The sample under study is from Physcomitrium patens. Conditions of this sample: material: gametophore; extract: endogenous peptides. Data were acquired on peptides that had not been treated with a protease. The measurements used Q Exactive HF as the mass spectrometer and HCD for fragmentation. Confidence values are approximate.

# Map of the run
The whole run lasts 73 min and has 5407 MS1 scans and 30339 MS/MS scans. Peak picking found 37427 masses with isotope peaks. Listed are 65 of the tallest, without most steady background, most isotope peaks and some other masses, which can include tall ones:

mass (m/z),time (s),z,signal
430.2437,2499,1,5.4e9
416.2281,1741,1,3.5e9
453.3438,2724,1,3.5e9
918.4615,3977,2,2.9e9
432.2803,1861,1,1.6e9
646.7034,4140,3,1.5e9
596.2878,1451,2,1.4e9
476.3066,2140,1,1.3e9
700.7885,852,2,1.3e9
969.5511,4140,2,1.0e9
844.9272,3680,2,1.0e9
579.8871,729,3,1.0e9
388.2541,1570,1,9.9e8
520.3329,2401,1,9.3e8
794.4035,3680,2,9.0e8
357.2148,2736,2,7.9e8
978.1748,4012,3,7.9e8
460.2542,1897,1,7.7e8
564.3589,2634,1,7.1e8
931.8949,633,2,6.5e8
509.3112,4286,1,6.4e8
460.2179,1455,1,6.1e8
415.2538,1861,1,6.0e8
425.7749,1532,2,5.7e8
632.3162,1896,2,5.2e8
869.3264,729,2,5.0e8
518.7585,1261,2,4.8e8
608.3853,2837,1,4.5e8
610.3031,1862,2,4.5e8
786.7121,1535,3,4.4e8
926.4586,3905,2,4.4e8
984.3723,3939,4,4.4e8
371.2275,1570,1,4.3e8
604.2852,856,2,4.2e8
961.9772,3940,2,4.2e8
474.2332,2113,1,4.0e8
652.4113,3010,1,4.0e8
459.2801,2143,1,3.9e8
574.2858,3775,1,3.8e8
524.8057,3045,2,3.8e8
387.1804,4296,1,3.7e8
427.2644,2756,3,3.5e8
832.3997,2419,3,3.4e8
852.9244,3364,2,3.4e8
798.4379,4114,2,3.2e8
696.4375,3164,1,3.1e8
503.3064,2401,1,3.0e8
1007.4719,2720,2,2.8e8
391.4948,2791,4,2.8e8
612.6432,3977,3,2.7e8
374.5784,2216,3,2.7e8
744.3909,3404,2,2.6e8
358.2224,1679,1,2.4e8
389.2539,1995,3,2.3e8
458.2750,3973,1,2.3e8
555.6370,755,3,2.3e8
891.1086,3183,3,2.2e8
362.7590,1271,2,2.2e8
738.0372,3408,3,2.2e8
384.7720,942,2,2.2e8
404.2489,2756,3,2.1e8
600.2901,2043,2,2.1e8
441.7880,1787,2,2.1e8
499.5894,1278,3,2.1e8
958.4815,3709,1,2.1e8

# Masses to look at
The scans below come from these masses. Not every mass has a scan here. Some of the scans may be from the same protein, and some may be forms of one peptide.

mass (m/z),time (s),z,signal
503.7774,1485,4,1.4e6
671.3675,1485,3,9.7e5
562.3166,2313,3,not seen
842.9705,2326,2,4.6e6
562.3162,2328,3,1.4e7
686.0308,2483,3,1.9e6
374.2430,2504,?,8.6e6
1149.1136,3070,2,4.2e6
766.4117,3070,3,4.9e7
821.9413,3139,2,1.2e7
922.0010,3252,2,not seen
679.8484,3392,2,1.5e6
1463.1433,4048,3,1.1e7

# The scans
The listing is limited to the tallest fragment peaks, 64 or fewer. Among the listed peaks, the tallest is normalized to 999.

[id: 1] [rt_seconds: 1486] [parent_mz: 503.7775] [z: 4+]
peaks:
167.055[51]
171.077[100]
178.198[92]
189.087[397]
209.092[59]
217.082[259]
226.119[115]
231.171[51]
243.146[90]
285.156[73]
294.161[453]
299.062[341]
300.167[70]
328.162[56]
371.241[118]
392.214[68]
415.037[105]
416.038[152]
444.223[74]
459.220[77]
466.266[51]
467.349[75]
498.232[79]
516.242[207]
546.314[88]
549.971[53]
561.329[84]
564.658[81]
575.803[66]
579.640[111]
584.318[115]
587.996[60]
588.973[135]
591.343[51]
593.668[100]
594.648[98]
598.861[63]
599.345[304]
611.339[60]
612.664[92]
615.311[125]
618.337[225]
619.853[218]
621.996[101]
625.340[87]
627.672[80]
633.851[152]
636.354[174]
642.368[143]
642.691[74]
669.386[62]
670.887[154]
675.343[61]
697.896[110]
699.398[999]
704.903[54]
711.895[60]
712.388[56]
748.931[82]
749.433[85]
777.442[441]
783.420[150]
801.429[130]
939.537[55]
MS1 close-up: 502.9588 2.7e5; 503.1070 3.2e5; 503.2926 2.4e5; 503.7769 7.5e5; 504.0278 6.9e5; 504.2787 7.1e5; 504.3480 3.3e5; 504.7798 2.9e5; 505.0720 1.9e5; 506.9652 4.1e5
Matched peaks: 699.40 = y15++; 777.44 = y17++; 189.09 = a2+; 599.35 = y19+++; 217.08 = b2+; 516.24 = b5+; 670.89 = y14++; 615.31 = b6+; 594.65 = b19+++; 243.15 = internal NK; 749.43 = y16++ isotope; 561.33 = y18+++; 748.93 = y16++; 627.67 = b20+++; 498.23 = b5-H2O+; 459.22 = b4+; 300.17 = internal NKG; 598.86 = y12++; 328.16 = internal VGGN; 231.17 = y2+
Peptide: SENKGVGGSGPRVTKVGGNVI (almost certain)
Protein: Inhibitor I9 domain-containing protein (LOC112275146, A0A2K1IN07)

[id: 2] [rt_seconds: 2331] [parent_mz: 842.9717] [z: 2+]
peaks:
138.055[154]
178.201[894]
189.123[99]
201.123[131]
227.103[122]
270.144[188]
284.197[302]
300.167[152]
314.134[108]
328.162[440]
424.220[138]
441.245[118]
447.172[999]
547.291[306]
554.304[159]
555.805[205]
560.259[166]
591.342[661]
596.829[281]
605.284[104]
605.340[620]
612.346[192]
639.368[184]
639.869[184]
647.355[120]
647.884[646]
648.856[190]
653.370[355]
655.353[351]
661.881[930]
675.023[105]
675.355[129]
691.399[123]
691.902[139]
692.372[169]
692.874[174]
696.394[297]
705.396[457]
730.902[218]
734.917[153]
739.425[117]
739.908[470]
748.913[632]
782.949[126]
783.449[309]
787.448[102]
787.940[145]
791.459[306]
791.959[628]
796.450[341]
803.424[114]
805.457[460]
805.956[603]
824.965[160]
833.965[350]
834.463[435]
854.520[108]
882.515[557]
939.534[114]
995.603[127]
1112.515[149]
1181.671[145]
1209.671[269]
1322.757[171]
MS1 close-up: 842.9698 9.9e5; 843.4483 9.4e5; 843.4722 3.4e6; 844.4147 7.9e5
Matched peaks: 661.88 = b14++; 748.91 = b16++; 605.34 = b13++; 805.96 = b17++ isotope; 882.52 = b9+; 739.91 = b16-H2O++; 805.46 = b17++; 705.40 = b15++; 328.16 = internal VGGN; 834.46 = precursor-NH3++; 653.37 = b14-NH3++; 655.35 = b7+; 833.97 = precursor-H2O++; 796.45 = b17-H2O++; 783.45 = b8+; 547.29 = b12-NH3++; 696.39 = b15-H2O++; 596.83 = b13-NH3++; 1209.67 = b13+; 555.81 = b12++; 1322.76 = b14+; 554.30 = b6+; 1181.67 = a13+; 201.12 = internal VT; 803.42 = y9+; 939.53 = b10+; 854.52 = a9+; 189.12 = y2+
Peptide: GSGPRVTKVGGNVISSLG (almost certain)
Protein: Inhibitor I9 domain-containing protein (LOC112275146, A0A2K1IN07)

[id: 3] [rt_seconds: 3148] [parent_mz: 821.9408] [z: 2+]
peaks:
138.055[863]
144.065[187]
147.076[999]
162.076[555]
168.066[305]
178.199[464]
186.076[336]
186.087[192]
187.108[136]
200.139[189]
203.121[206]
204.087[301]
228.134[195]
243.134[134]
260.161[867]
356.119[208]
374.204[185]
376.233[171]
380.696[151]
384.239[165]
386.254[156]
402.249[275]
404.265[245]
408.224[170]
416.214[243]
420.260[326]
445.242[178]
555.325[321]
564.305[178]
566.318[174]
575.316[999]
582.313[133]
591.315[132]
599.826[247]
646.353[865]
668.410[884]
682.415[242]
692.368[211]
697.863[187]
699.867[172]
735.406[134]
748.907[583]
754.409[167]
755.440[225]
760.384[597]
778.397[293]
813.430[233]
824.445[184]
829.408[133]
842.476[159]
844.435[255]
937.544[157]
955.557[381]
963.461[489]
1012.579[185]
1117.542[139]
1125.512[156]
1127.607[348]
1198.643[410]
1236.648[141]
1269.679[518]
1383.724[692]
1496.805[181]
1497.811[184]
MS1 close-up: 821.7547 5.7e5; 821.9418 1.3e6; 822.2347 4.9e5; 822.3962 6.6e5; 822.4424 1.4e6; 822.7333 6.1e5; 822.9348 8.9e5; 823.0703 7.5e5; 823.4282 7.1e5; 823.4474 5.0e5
Matched peaks: 147.08 = y1+; 668.41 = b7+; 260.16 = y2+; 1383.72 = b15+; 748.91 = b16++; 1269.68 = b14+; 1198.64 = b13+; 955.56 = b10+; 1127.61 = b12+; 555.33 = b6+; 599.83 = b13++; 813.43 = precursor-NH3++; 755.44 = b8+; 692.37 = b15++; 228.13 = internal NL; 186.09 = internal AN; 200.14 = internal NL-CO; 374.20 = y3+; 1012.58 = b11+; 1497.81 = b16+ isotope; 1496.81 = b16+; 445.24 = y4+; 564.31 = b12++; 842.48 = b9+; 937.54 = b10-H2O+; 243.13 = y2-NH3+; 591.32 = b13-NH3++
Peptide: KVGGNVISSLGDAANLQ (almost certain)
Protein: Inhibitor I9 domain-containing protein (LOC112275146, A0A2K1IN07)

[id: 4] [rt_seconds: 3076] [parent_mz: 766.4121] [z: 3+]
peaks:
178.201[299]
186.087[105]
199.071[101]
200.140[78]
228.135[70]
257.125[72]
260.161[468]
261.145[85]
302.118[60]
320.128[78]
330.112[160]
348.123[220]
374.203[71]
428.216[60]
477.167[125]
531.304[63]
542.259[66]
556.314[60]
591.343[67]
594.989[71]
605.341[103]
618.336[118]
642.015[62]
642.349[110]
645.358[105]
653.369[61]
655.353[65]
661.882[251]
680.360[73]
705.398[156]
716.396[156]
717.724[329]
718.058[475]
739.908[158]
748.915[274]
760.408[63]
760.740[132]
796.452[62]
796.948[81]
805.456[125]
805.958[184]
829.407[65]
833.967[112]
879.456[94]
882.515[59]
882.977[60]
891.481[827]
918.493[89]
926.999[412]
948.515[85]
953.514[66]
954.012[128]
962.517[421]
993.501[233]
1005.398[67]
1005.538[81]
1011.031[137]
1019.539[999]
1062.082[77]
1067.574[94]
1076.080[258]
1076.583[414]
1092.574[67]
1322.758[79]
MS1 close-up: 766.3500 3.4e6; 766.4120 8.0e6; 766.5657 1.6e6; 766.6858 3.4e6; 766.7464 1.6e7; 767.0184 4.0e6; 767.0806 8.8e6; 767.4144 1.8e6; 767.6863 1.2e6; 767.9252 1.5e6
Against scan 2, the neutral mass is about 612.29 Da heavier. Shared peaks include scan 2's b7+, b9+, b13++, b14+, b14++, b15++, b16++ and b17++.
Matched peaks: 1019.54 = b22++; 891.48 = b19++; 260.16 = y2+; 962.52 = b21++; 1076.58 = b23++ isotope; 927.00 = b20++; 748.92 = b16++; 1076.08 = b23++; 661.88 = b14++; 805.96 = b17++ isotope; 739.91 = b16-H2O++; 705.40 = b15++; 1011.03 = b22-NH3++; 760.74 = precursor-NH3+++; 954.01 = b21-NH3++; 805.46 = b17++; 833.97 = b18++; 186.09 = internal AN; 605.34 = b13++; 1067.57 = b23-NH3++; 918.49 = b20-NH3++; 796.95 = b17-NH3++; 1322.76 = b14+; 200.14 = internal NL-CO; 257.13 = internal AAN; 374.20 = y3+; 228.14 = internal NL; 953.51 = b21-H2O++; 655.35 = b7+; 760.41 = precursor-H2O+++; 796.45 = b17-H2O++; 653.37 = b14-NH3++; 428.22 = y4-NH3+; 882.52 = b9+
Peptide: GSGPRVTKVGGNVISSLGDAANLQ (almost certain)
Protein: Inhibitor I9 domain-containing protein (LOC112275146, A0A2K1IN07)

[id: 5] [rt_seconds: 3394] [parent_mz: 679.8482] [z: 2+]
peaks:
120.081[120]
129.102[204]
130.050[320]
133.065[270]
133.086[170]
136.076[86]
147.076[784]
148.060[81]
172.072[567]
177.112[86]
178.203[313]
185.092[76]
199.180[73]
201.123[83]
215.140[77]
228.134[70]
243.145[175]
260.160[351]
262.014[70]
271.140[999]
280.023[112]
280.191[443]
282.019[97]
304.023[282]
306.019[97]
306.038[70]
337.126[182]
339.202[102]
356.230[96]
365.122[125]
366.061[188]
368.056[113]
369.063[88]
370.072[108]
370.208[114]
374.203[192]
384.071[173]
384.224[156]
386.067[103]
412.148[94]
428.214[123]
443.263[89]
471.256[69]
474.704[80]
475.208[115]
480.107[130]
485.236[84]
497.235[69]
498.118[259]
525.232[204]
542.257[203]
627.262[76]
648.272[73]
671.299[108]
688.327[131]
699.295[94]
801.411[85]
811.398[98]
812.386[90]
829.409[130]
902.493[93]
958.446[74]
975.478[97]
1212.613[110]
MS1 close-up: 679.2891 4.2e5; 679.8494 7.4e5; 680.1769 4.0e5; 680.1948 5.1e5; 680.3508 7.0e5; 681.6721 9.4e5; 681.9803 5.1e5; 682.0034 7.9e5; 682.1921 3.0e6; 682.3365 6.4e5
Relative to scan 3, the neutral mass is about 284.19 Da lighter. Recurring here: scan 3's y1+, y2+ and y3+. Moved by the same mass: that scan's b6+ to 271.14 (b3+ here), b7+ to 384.22 (b4+ here), b8+ to 471.26 (b5+ here), b16+ to 1212.61 (b13+ here).
Matched peaks: 271.14 = b3+; 147.08 = y1+; 172.07 = b2+; 260.16 = y2+; 130.05 = y1-NH3+; 374.20 = y3+; 243.15 = a3+; 384.22 = b4+; 688.33 = y7+; 428.21 = y4-NH3+; 370.21 = internal AANL; 1212.61 = b13+; 671.30 = y7-NH3+; 975.48 = y10+; 356.23 = a4+; 443.26 = a5+; 801.41 = y8+; 201.12 = internal IS; 958.45 = y10-NH3+; 228.13 = internal NL; 471.26 = b5+
Peptide: GNVISSLGDAANLQ (almost certain)
Protein: Inhibitor I9 domain-containing protein (LOC112275146, A0A2K1IN07)

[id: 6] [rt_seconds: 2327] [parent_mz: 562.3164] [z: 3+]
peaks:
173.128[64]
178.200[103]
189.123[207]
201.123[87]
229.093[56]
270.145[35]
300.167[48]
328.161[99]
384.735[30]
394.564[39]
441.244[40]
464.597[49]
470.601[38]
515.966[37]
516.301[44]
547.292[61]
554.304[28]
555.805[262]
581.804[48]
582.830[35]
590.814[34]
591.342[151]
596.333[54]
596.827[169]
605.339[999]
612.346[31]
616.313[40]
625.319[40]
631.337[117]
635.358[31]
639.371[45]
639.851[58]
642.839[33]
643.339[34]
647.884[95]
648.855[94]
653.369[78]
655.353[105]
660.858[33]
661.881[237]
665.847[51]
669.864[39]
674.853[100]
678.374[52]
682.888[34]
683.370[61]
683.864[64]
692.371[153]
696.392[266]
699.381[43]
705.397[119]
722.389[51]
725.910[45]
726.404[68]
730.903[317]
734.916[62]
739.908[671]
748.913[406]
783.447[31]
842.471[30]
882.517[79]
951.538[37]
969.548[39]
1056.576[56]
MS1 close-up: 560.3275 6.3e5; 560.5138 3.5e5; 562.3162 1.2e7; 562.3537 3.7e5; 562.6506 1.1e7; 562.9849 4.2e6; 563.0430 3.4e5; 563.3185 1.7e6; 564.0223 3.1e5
Same neutral mass as scan 2, in a different charge state and at about the same time. Shared peaks include scan 2's b8+, b9+, b12++, b13++, b14++, b15++, b16++ and y2+.
Matched peaks: 605.34 = b13++; 739.91 = b16-H2O++; 748.91 = b16++; 696.39 = b15-H2O++; 555.81 = b12++; 661.88 = b14++; 189.12 = y2+; 596.83 = b13-NH3++; 705.40 = b15++; 655.35 = b7+; 328.16 = internal VGGN; 201.12 = internal VT; 882.52 = b9+; 653.37 = b14-NH3++; 173.13 = internal VT-CO; 547.29 = b12-NH3++; 229.09 = internal GGN; 596.33 = b13-H2O++; 783.45 = b8+; 554.30 = b6+
Peptide: GSGPRVTKVGGNVISSLG (almost certain)
Protein: Inhibitor I9 domain-containing protein (LOC112275146, A0A2K1IN07)

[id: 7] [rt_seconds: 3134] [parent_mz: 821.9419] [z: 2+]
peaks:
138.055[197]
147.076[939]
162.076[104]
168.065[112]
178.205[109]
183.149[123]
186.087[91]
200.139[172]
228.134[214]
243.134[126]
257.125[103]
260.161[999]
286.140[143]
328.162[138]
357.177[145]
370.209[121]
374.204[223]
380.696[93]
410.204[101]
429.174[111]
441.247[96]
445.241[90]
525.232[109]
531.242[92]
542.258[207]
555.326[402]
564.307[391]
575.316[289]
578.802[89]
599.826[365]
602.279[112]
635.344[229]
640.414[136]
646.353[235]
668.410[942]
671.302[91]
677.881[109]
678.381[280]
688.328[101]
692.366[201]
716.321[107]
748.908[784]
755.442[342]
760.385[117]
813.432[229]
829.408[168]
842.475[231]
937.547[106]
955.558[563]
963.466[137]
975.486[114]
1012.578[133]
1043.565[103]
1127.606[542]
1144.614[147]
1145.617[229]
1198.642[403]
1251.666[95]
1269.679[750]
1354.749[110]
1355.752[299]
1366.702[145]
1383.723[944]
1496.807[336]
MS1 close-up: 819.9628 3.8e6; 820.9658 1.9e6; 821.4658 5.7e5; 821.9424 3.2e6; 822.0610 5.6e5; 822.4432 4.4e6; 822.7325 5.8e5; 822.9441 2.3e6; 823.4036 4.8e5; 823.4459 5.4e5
The same precursor as scan 3 and at about the same time. The peaks in common include that scan's b15+, b15++, b16+, b16++, y1+, y2+, y3+ and y4+.
Matched peaks: 260.16 = y2+; 1383.72 = b15+; 668.41 = b7+; 147.08 = y1+; 748.91 = b16++; 1269.68 = b14+; 955.56 = b10+; 1127.61 = b12+; 1198.64 = b13+; 555.33 = b6+; 564.31 = b12++; 599.83 = b13++; 755.44 = b8+; 1496.81 = b16+; 842.48 = b9+; 635.34 = b14++; 813.43 = precursor-NH3++; 374.20 = y3+; 228.13 = internal NL; 692.37 = b15++; 200.14 = internal NL-CO; 1366.70 = b15-NH3+; 357.18 = y3-NH3+; 286.14 = internal LGD; 328.16 = internal VGGN; 640.41 = a7+; 1012.58 = b11+; 243.13 = y2-NH3+; 370.21 = internal AANL; 937.55 = b10-H2O+; 257.13 = internal AAN; 688.33 = y7+; 1251.67 = b14-H2O+; 671.30 = y7-NH3+; 186.09 = internal AN; 445.24 = y4+
Peptide: KVGGNVISSLGDAANLQ (almost certain)
Protein: Inhibitor I9 domain-containing protein (LOC112275146, A0A2K1IN07)

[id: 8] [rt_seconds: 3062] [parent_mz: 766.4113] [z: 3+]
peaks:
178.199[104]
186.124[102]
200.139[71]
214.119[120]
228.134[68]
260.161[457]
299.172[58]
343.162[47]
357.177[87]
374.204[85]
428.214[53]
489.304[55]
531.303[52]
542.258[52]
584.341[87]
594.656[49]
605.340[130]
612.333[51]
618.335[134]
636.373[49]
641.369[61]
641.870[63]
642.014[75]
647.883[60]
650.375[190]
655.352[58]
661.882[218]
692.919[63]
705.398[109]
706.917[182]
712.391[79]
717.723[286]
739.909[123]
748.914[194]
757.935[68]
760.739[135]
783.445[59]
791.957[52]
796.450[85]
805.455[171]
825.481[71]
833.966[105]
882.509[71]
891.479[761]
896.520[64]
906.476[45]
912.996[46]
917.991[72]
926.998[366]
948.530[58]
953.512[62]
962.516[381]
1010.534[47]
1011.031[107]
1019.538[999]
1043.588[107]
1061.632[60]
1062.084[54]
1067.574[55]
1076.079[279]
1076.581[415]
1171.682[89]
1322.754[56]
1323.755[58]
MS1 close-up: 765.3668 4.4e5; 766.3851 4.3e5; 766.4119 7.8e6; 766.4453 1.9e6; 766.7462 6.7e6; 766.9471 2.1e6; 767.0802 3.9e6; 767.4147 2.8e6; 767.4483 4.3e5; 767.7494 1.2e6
The same precursor as scan 4 and at about the same time. The peaks in common include scan 4's b18++, b19++, b20++, b21++, b22++, b23++, y2+ and y3+.
Matched peaks: 1019.54 = b22++; 891.48 = b19++; 260.16 = y2+; 1076.58 = b23++ isotope; 962.52 = b21++; 927.00 = b20++; 1076.08 = b23++; 661.88 = b14++; 748.91 = b16++; 805.46 = b17++; 760.74 = precursor-NH3+++; 605.34 = b13++; 739.91 = b16-H2O++; 705.40 = b15++; 1011.03 = b22-NH3++; 833.97 = b18++; 357.18 = y3-NH3+; 374.20 = y3+; 796.45 = b17-H2O++; 917.99 = b20-H2O++; 882.51 = b9+; 200.14 = internal NL-CO; 228.13 = internal NL; 953.51 = b21-H2O++; 783.45 = b8+; 655.35 = b7+; 299.17 = internal ANL; 1323.76 = b14+ isotope; 1322.75 = b14+; 1067.57 = b23-NH3++; 428.21 = y4-NH3+; 1010.53 = b22-H2O++; 913.00 = y19-H2O++
Peptide: GSGPRVTKVGGNVISSLGDAANLQ (almost certain)
Protein: Inhibitor I9 domain-containing protein (LOC112275146, A0A2K1IN07)
Probable second peptide in the scan: NVEKIQLAFKQIT (2+), giving 214.12 = b2+; 343.16 = b3+; 489.30 = y4+; 584.34 = b5+; 636.37 = y5+; 825.48 = b7+; 896.52 = b8+; 1043.59 = b9+; 1061.63 = y9+; 1171.68 = b10+

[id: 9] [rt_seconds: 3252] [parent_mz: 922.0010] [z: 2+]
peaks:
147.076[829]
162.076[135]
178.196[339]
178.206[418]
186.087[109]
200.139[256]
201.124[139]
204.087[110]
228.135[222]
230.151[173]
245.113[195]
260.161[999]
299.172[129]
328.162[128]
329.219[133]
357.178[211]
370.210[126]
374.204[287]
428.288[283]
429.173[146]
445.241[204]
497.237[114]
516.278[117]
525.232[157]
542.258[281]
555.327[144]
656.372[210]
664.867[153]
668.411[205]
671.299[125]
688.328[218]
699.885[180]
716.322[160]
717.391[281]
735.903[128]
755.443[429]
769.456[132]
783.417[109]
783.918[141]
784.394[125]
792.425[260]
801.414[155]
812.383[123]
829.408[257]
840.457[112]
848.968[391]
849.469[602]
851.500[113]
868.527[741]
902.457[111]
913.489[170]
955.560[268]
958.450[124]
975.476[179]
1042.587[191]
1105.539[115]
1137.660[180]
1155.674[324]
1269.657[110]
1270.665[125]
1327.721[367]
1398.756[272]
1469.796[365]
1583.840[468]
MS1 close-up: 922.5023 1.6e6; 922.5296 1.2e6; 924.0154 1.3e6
Relative to scan 7, the neutral mass is about 200.12 Da heavier. Shared peaks include that scan's y1+, y2+, y3+, y4+ and y7+. Shifted by that mass: scan 7's b6+ to 755.44 (b8+ here), b7+ to 868.53 (b9+ here), b8+ to 955.56 (b10+ here), b9+ to 1042.59 (b11+ here), b10+ to 1155.67 (b12+ here).
Matched peaks: 260.16 = y2+; 147.08 = y1+; 868.53 = b9+; 849.47 = b18++ isotope; 1583.84 = b17+; 755.44 = b8+; 848.97 = b18++; 1327.72 = b14+; 1469.80 = b16+; 1155.67 = b12+; 374.20 = y3+; 428.29 = b4+; 1398.76 = b15+; 955.56 = b10+; 792.43 = b17++; 200.14 = internal NL-CO; 228.14 = internal NL; 688.33 = y7+; 357.18 = y3-NH3+; 656.37 = b7+; 445.24 = y4+; 1042.59 = b11+; 699.89 = b15++; 1137.66 = b12-H2O+; 975.48 = y10+; 230.15 = internal TK; 913.49 = precursor-NH3++; 801.41 = y8+; 783.92 = b17-NH3++; 201.12 = b2+; 329.22 = b3+; 299.17 = internal ANL; 328.16 = internal VGGN; 370.21 = internal AANL; 671.30 = y7-NH3+; 958.45 = y10-NH3+; 516.28 = y5+; 851.50 = b9-NH3+; 840.46 = b18-NH3++; 186.09 = internal AN; 783.42 = b17-H2O++
Peptide: VTKVGGNVISSLGDAANLQ (almost certain)
Protein: Inhibitor I9 domain-containing protein (LOC112275146, A0A2K1IN07)

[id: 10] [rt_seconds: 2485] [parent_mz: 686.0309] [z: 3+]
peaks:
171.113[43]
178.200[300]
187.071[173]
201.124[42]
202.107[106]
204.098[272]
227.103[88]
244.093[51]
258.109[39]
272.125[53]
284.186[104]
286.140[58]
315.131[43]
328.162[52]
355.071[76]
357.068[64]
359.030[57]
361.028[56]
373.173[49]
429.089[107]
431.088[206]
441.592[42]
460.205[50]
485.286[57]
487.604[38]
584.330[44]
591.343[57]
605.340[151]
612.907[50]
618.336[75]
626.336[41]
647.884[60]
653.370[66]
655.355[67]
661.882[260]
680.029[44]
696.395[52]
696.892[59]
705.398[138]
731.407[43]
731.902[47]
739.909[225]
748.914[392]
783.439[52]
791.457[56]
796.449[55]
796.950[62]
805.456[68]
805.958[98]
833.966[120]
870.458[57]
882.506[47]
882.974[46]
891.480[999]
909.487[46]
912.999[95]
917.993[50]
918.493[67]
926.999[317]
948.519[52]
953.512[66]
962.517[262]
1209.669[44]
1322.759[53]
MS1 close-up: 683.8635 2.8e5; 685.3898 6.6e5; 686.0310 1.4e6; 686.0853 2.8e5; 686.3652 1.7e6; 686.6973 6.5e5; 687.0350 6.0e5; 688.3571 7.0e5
Against scan 8, the neutral mass is about 241.14 Da lighter. Recurring here: that scan's b14++, b15++, b16++, b17++, b18++, b19++, b20++ and b21++.
Matched peaks: 891.48 = b19++; 748.91 = b16++; 927.00 = b20++; 204.10 = y2+; 962.52 = b21++; 661.88 = b14++; 739.91 = b16-H2O++; 187.07 = y2-NH3+; 605.34 = b13++; 705.40 = b15++; 833.97 = b18++; 805.96 = b17++ isotope; 805.46 = b17++; 655.36 = b7+; 918.49 = b20-NH3++; 953.51 = b21-H2O++; 653.37 = b14-NH3++; 796.95 = b17-NH3++; 696.89 = b15-H2O++ isotope; 286.14 = internal LGD; 796.45 = b17-H2O++; 1322.76 = b14+; 696.40 = b15-H2O++; 328.16 = internal VGGN; 244.09 = internal GDA; 917.99 = b20-H2O++; 373.17 = internal SLGD; 882.97 = b19-NH3++; 680.03 = precursor-H2O+++; 1209.67 = b13+; 171.11 = internal LG; 315.13 = internal GDAA; 201.12 = internal VT; 258.11 = y3-NH3+
Peptide: GSGPRVTKVGGNVISSLGDAAN (almost certain)
Protein: Inhibitor I9 domain-containing protein (LOC112275146, A0A2K1IN07)

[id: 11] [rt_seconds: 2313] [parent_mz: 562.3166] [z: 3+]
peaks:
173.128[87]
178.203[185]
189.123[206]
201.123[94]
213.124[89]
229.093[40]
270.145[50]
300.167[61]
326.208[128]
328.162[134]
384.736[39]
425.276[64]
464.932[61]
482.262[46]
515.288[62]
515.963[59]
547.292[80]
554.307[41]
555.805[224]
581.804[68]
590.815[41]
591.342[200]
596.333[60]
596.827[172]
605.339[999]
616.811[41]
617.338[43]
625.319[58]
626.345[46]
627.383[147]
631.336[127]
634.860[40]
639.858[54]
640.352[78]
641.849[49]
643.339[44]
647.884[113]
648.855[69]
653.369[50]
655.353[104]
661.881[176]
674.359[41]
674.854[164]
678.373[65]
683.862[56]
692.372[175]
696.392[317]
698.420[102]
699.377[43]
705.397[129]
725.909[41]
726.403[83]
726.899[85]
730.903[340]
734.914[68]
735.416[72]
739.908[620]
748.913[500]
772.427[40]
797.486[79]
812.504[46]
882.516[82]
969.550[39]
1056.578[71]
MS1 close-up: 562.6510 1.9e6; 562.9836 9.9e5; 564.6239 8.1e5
Same precursor as scan 6 and at about the same time. The peaks in common include scan 6's b7+, b9+, b12++, b13++, b14++, b15++, b16++ and y2+.
Matched peaks: 605.34 = b13++; 739.91 = b16-H2O++; 748.91 = b16++; 696.39 = b15-H2O++; 555.81 = b12++; 189.12 = y2+; 661.88 = b14++; 596.83 = b13-NH3++; 328.16 = internal VGGN; 705.40 = b15++; 655.35 = b7+; 201.12 = internal VT; 173.13 = internal VT-CO; 882.52 = b9+; 547.29 = b12-NH3++; 596.33 = b13-H2O++; 653.37 = b14-NH3++; 554.31 = b6+; 229.09 = internal GGN
Peptide: GSGPRVTKVGGNVISSLG (highly likely)
Protein: Inhibitor I9 domain-containing protein (LOC112275146, A0A2K1IN07)

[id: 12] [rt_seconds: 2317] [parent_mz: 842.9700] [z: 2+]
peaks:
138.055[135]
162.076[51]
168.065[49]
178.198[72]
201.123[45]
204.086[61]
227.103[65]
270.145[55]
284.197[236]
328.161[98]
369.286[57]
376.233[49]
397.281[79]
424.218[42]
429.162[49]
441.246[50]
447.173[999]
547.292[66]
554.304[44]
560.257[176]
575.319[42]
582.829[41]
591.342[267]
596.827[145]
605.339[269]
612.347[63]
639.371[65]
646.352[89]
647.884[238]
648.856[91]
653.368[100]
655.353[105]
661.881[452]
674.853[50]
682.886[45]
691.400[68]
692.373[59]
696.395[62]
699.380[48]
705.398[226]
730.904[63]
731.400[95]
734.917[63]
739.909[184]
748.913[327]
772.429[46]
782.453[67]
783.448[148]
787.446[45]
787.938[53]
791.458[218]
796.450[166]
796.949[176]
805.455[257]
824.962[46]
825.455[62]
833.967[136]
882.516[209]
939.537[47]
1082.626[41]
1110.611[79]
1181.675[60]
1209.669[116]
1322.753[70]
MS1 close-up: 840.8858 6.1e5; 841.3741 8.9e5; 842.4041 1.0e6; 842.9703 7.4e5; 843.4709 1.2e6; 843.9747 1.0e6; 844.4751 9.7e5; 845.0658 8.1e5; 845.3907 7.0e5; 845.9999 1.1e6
Same neutral mass as scan 6, at another charge and at about the same time. Shared peaks include that scan's b6+, b7+, b8+, b9+, b13++, b14++, b15++ and b16++.
Matched peaks: 661.88 = b14++; 748.91 = b16++; 605.34 = b13++; 805.46 = b17++; 705.40 = b15++; 882.52 = b9+; 739.91 = b16-H2O++; 796.95 = b17-NH3++; 796.45 = b17-H2O++; 783.45 = b8+; 596.83 = b13-NH3++; 833.97 = precursor-H2O++; 1209.67 = b13+; 655.35 = b7+; 653.37 = b14-NH3++; 328.16 = internal VGGN; 1110.61 = b12+; 1322.75 = b14+; 547.29 = b12-NH3++; 696.40 = b15-H2O++; 1181.68 = a13+; 939.54 = b10+; 201.12 = internal VT; 554.30 = b6+
Peptide: GSGPRVTKVGGNVISSLG (almost certain)
Protein: Inhibitor I9 domain-containing protein (LOC112275146, A0A2K1IN07)

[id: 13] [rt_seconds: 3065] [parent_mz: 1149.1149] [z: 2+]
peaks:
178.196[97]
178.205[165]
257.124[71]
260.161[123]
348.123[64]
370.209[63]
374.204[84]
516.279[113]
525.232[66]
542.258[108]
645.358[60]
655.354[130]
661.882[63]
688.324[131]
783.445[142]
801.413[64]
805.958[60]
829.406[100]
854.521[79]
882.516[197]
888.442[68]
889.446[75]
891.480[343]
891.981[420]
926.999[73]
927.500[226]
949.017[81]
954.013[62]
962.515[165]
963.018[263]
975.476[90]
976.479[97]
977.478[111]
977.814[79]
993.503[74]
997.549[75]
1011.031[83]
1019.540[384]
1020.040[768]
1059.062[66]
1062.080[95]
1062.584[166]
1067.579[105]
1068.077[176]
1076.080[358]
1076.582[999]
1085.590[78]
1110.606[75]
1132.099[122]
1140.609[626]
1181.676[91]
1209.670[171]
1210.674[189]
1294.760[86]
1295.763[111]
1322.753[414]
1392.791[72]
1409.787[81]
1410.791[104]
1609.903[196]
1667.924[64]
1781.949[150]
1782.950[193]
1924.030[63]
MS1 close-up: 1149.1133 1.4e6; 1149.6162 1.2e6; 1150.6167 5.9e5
The same neutral mass as scan 4, in a different charge state and at about the same time. Shared peaks include that scan's b14++, b19++, b20++, b21++, b22++, b23++, y2+ and y3+.
Matched peaks: 1020.04 = b22++ isotope; 1140.61 = precursor-NH3++; 891.98 = b19++ isotope; 1322.75 = b14+; 1019.54 = b22++; 1076.08 = b23++; 891.48 = b19++; 963.02 = b21++ isotope; 882.52 = b9+; 1609.90 = b17+; 1782.95 = b19+ isotope; 1210.67 = b13+ isotope; 1068.08 = y22-H2O++; 1209.67 = b13+; 962.52 = b21++; 1781.95 = b19+; 783.45 = b8+; 688.32 = y7+; 655.35 = b7+; 260.16 = y2+; 516.28 = y5+; 1295.76 = a14+ isotope; 977.48 = y10+ 2nd isotope; 1410.79 = b15+ isotope; 976.48 = y10+ isotope; 1181.68 = a13+; 975.48 = y10+; 1294.76 = a14+; 374.20 = y3+; 1011.03 = b22-NH3++; 1409.79 = b15+; 854.52 = a9+; 889.45 = y9+ isotope; 1110.61 = b12+; 927.00 = b20++; 257.12 = internal AAN; 888.44 = y9+; 801.41 = y8+; 370.21 = internal AANL; 661.88 = b14++; 1924.03 = b21+
Peptide: GSGPRVTKVGGNVISSLGDAANLQ (almost certain)
Protein: Inhibitor I9 domain-containing protein (LOC112275146, A0A2K1IN07)

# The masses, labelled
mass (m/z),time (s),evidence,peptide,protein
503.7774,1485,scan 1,SENKGVGGSGPRVTKVGGNVI,Inhibitor I9 domain-containing protein (A0A2K1IN07)
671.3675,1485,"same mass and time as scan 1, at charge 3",SENKGVGGSGPRVTKVGGNVI,Inhibitor I9 domain-containing protein (A0A2K1IN07)
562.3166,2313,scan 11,GSGPRVTKVGGNVISSLG,Inhibitor I9 domain-containing protein (A0A2K1IN07)
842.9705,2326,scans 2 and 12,GSGPRVTKVGGNVISSLG,Inhibitor I9 domain-containing protein (A0A2K1IN07)
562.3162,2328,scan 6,GSGPRVTKVGGNVISSLG,Inhibitor I9 domain-containing protein (A0A2K1IN07)
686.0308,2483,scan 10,GSGPRVTKVGGNVISSLGDAAN,Inhibitor I9 domain-containing protein (A0A2K1IN07)
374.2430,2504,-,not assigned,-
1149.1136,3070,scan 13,GSGPRVTKVGGNVISSLGDAANLQ,Inhibitor I9 domain-containing protein (A0A2K1IN07)
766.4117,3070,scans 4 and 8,GSGPRVTKVGGNVISSLGDAANLQ,Inhibitor I9 domain-containing protein (A0A2K1IN07)
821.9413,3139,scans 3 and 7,KVGGNVISSLGDAANLQ,Inhibitor I9 domain-containing protein (A0A2K1IN07)
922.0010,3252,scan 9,VTKVGGNVISSLGDAANLQ,Inhibitor I9 domain-containing protein (A0A2K1IN07)
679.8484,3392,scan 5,GNVISSLGDAANLQ,Inhibitor I9 domain-containing protein (A0A2K1IN07)
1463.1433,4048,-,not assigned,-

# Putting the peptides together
- Scans 1, 2, 3, 4, 5, 6, 7, 8, 9, 10, 11, 12 and 13: 7 peptides of Inhibitor I9 domain-containing protein (LOC112275146, A0A2K1IN07). These scans cover residues 136-166 of its 166 residues.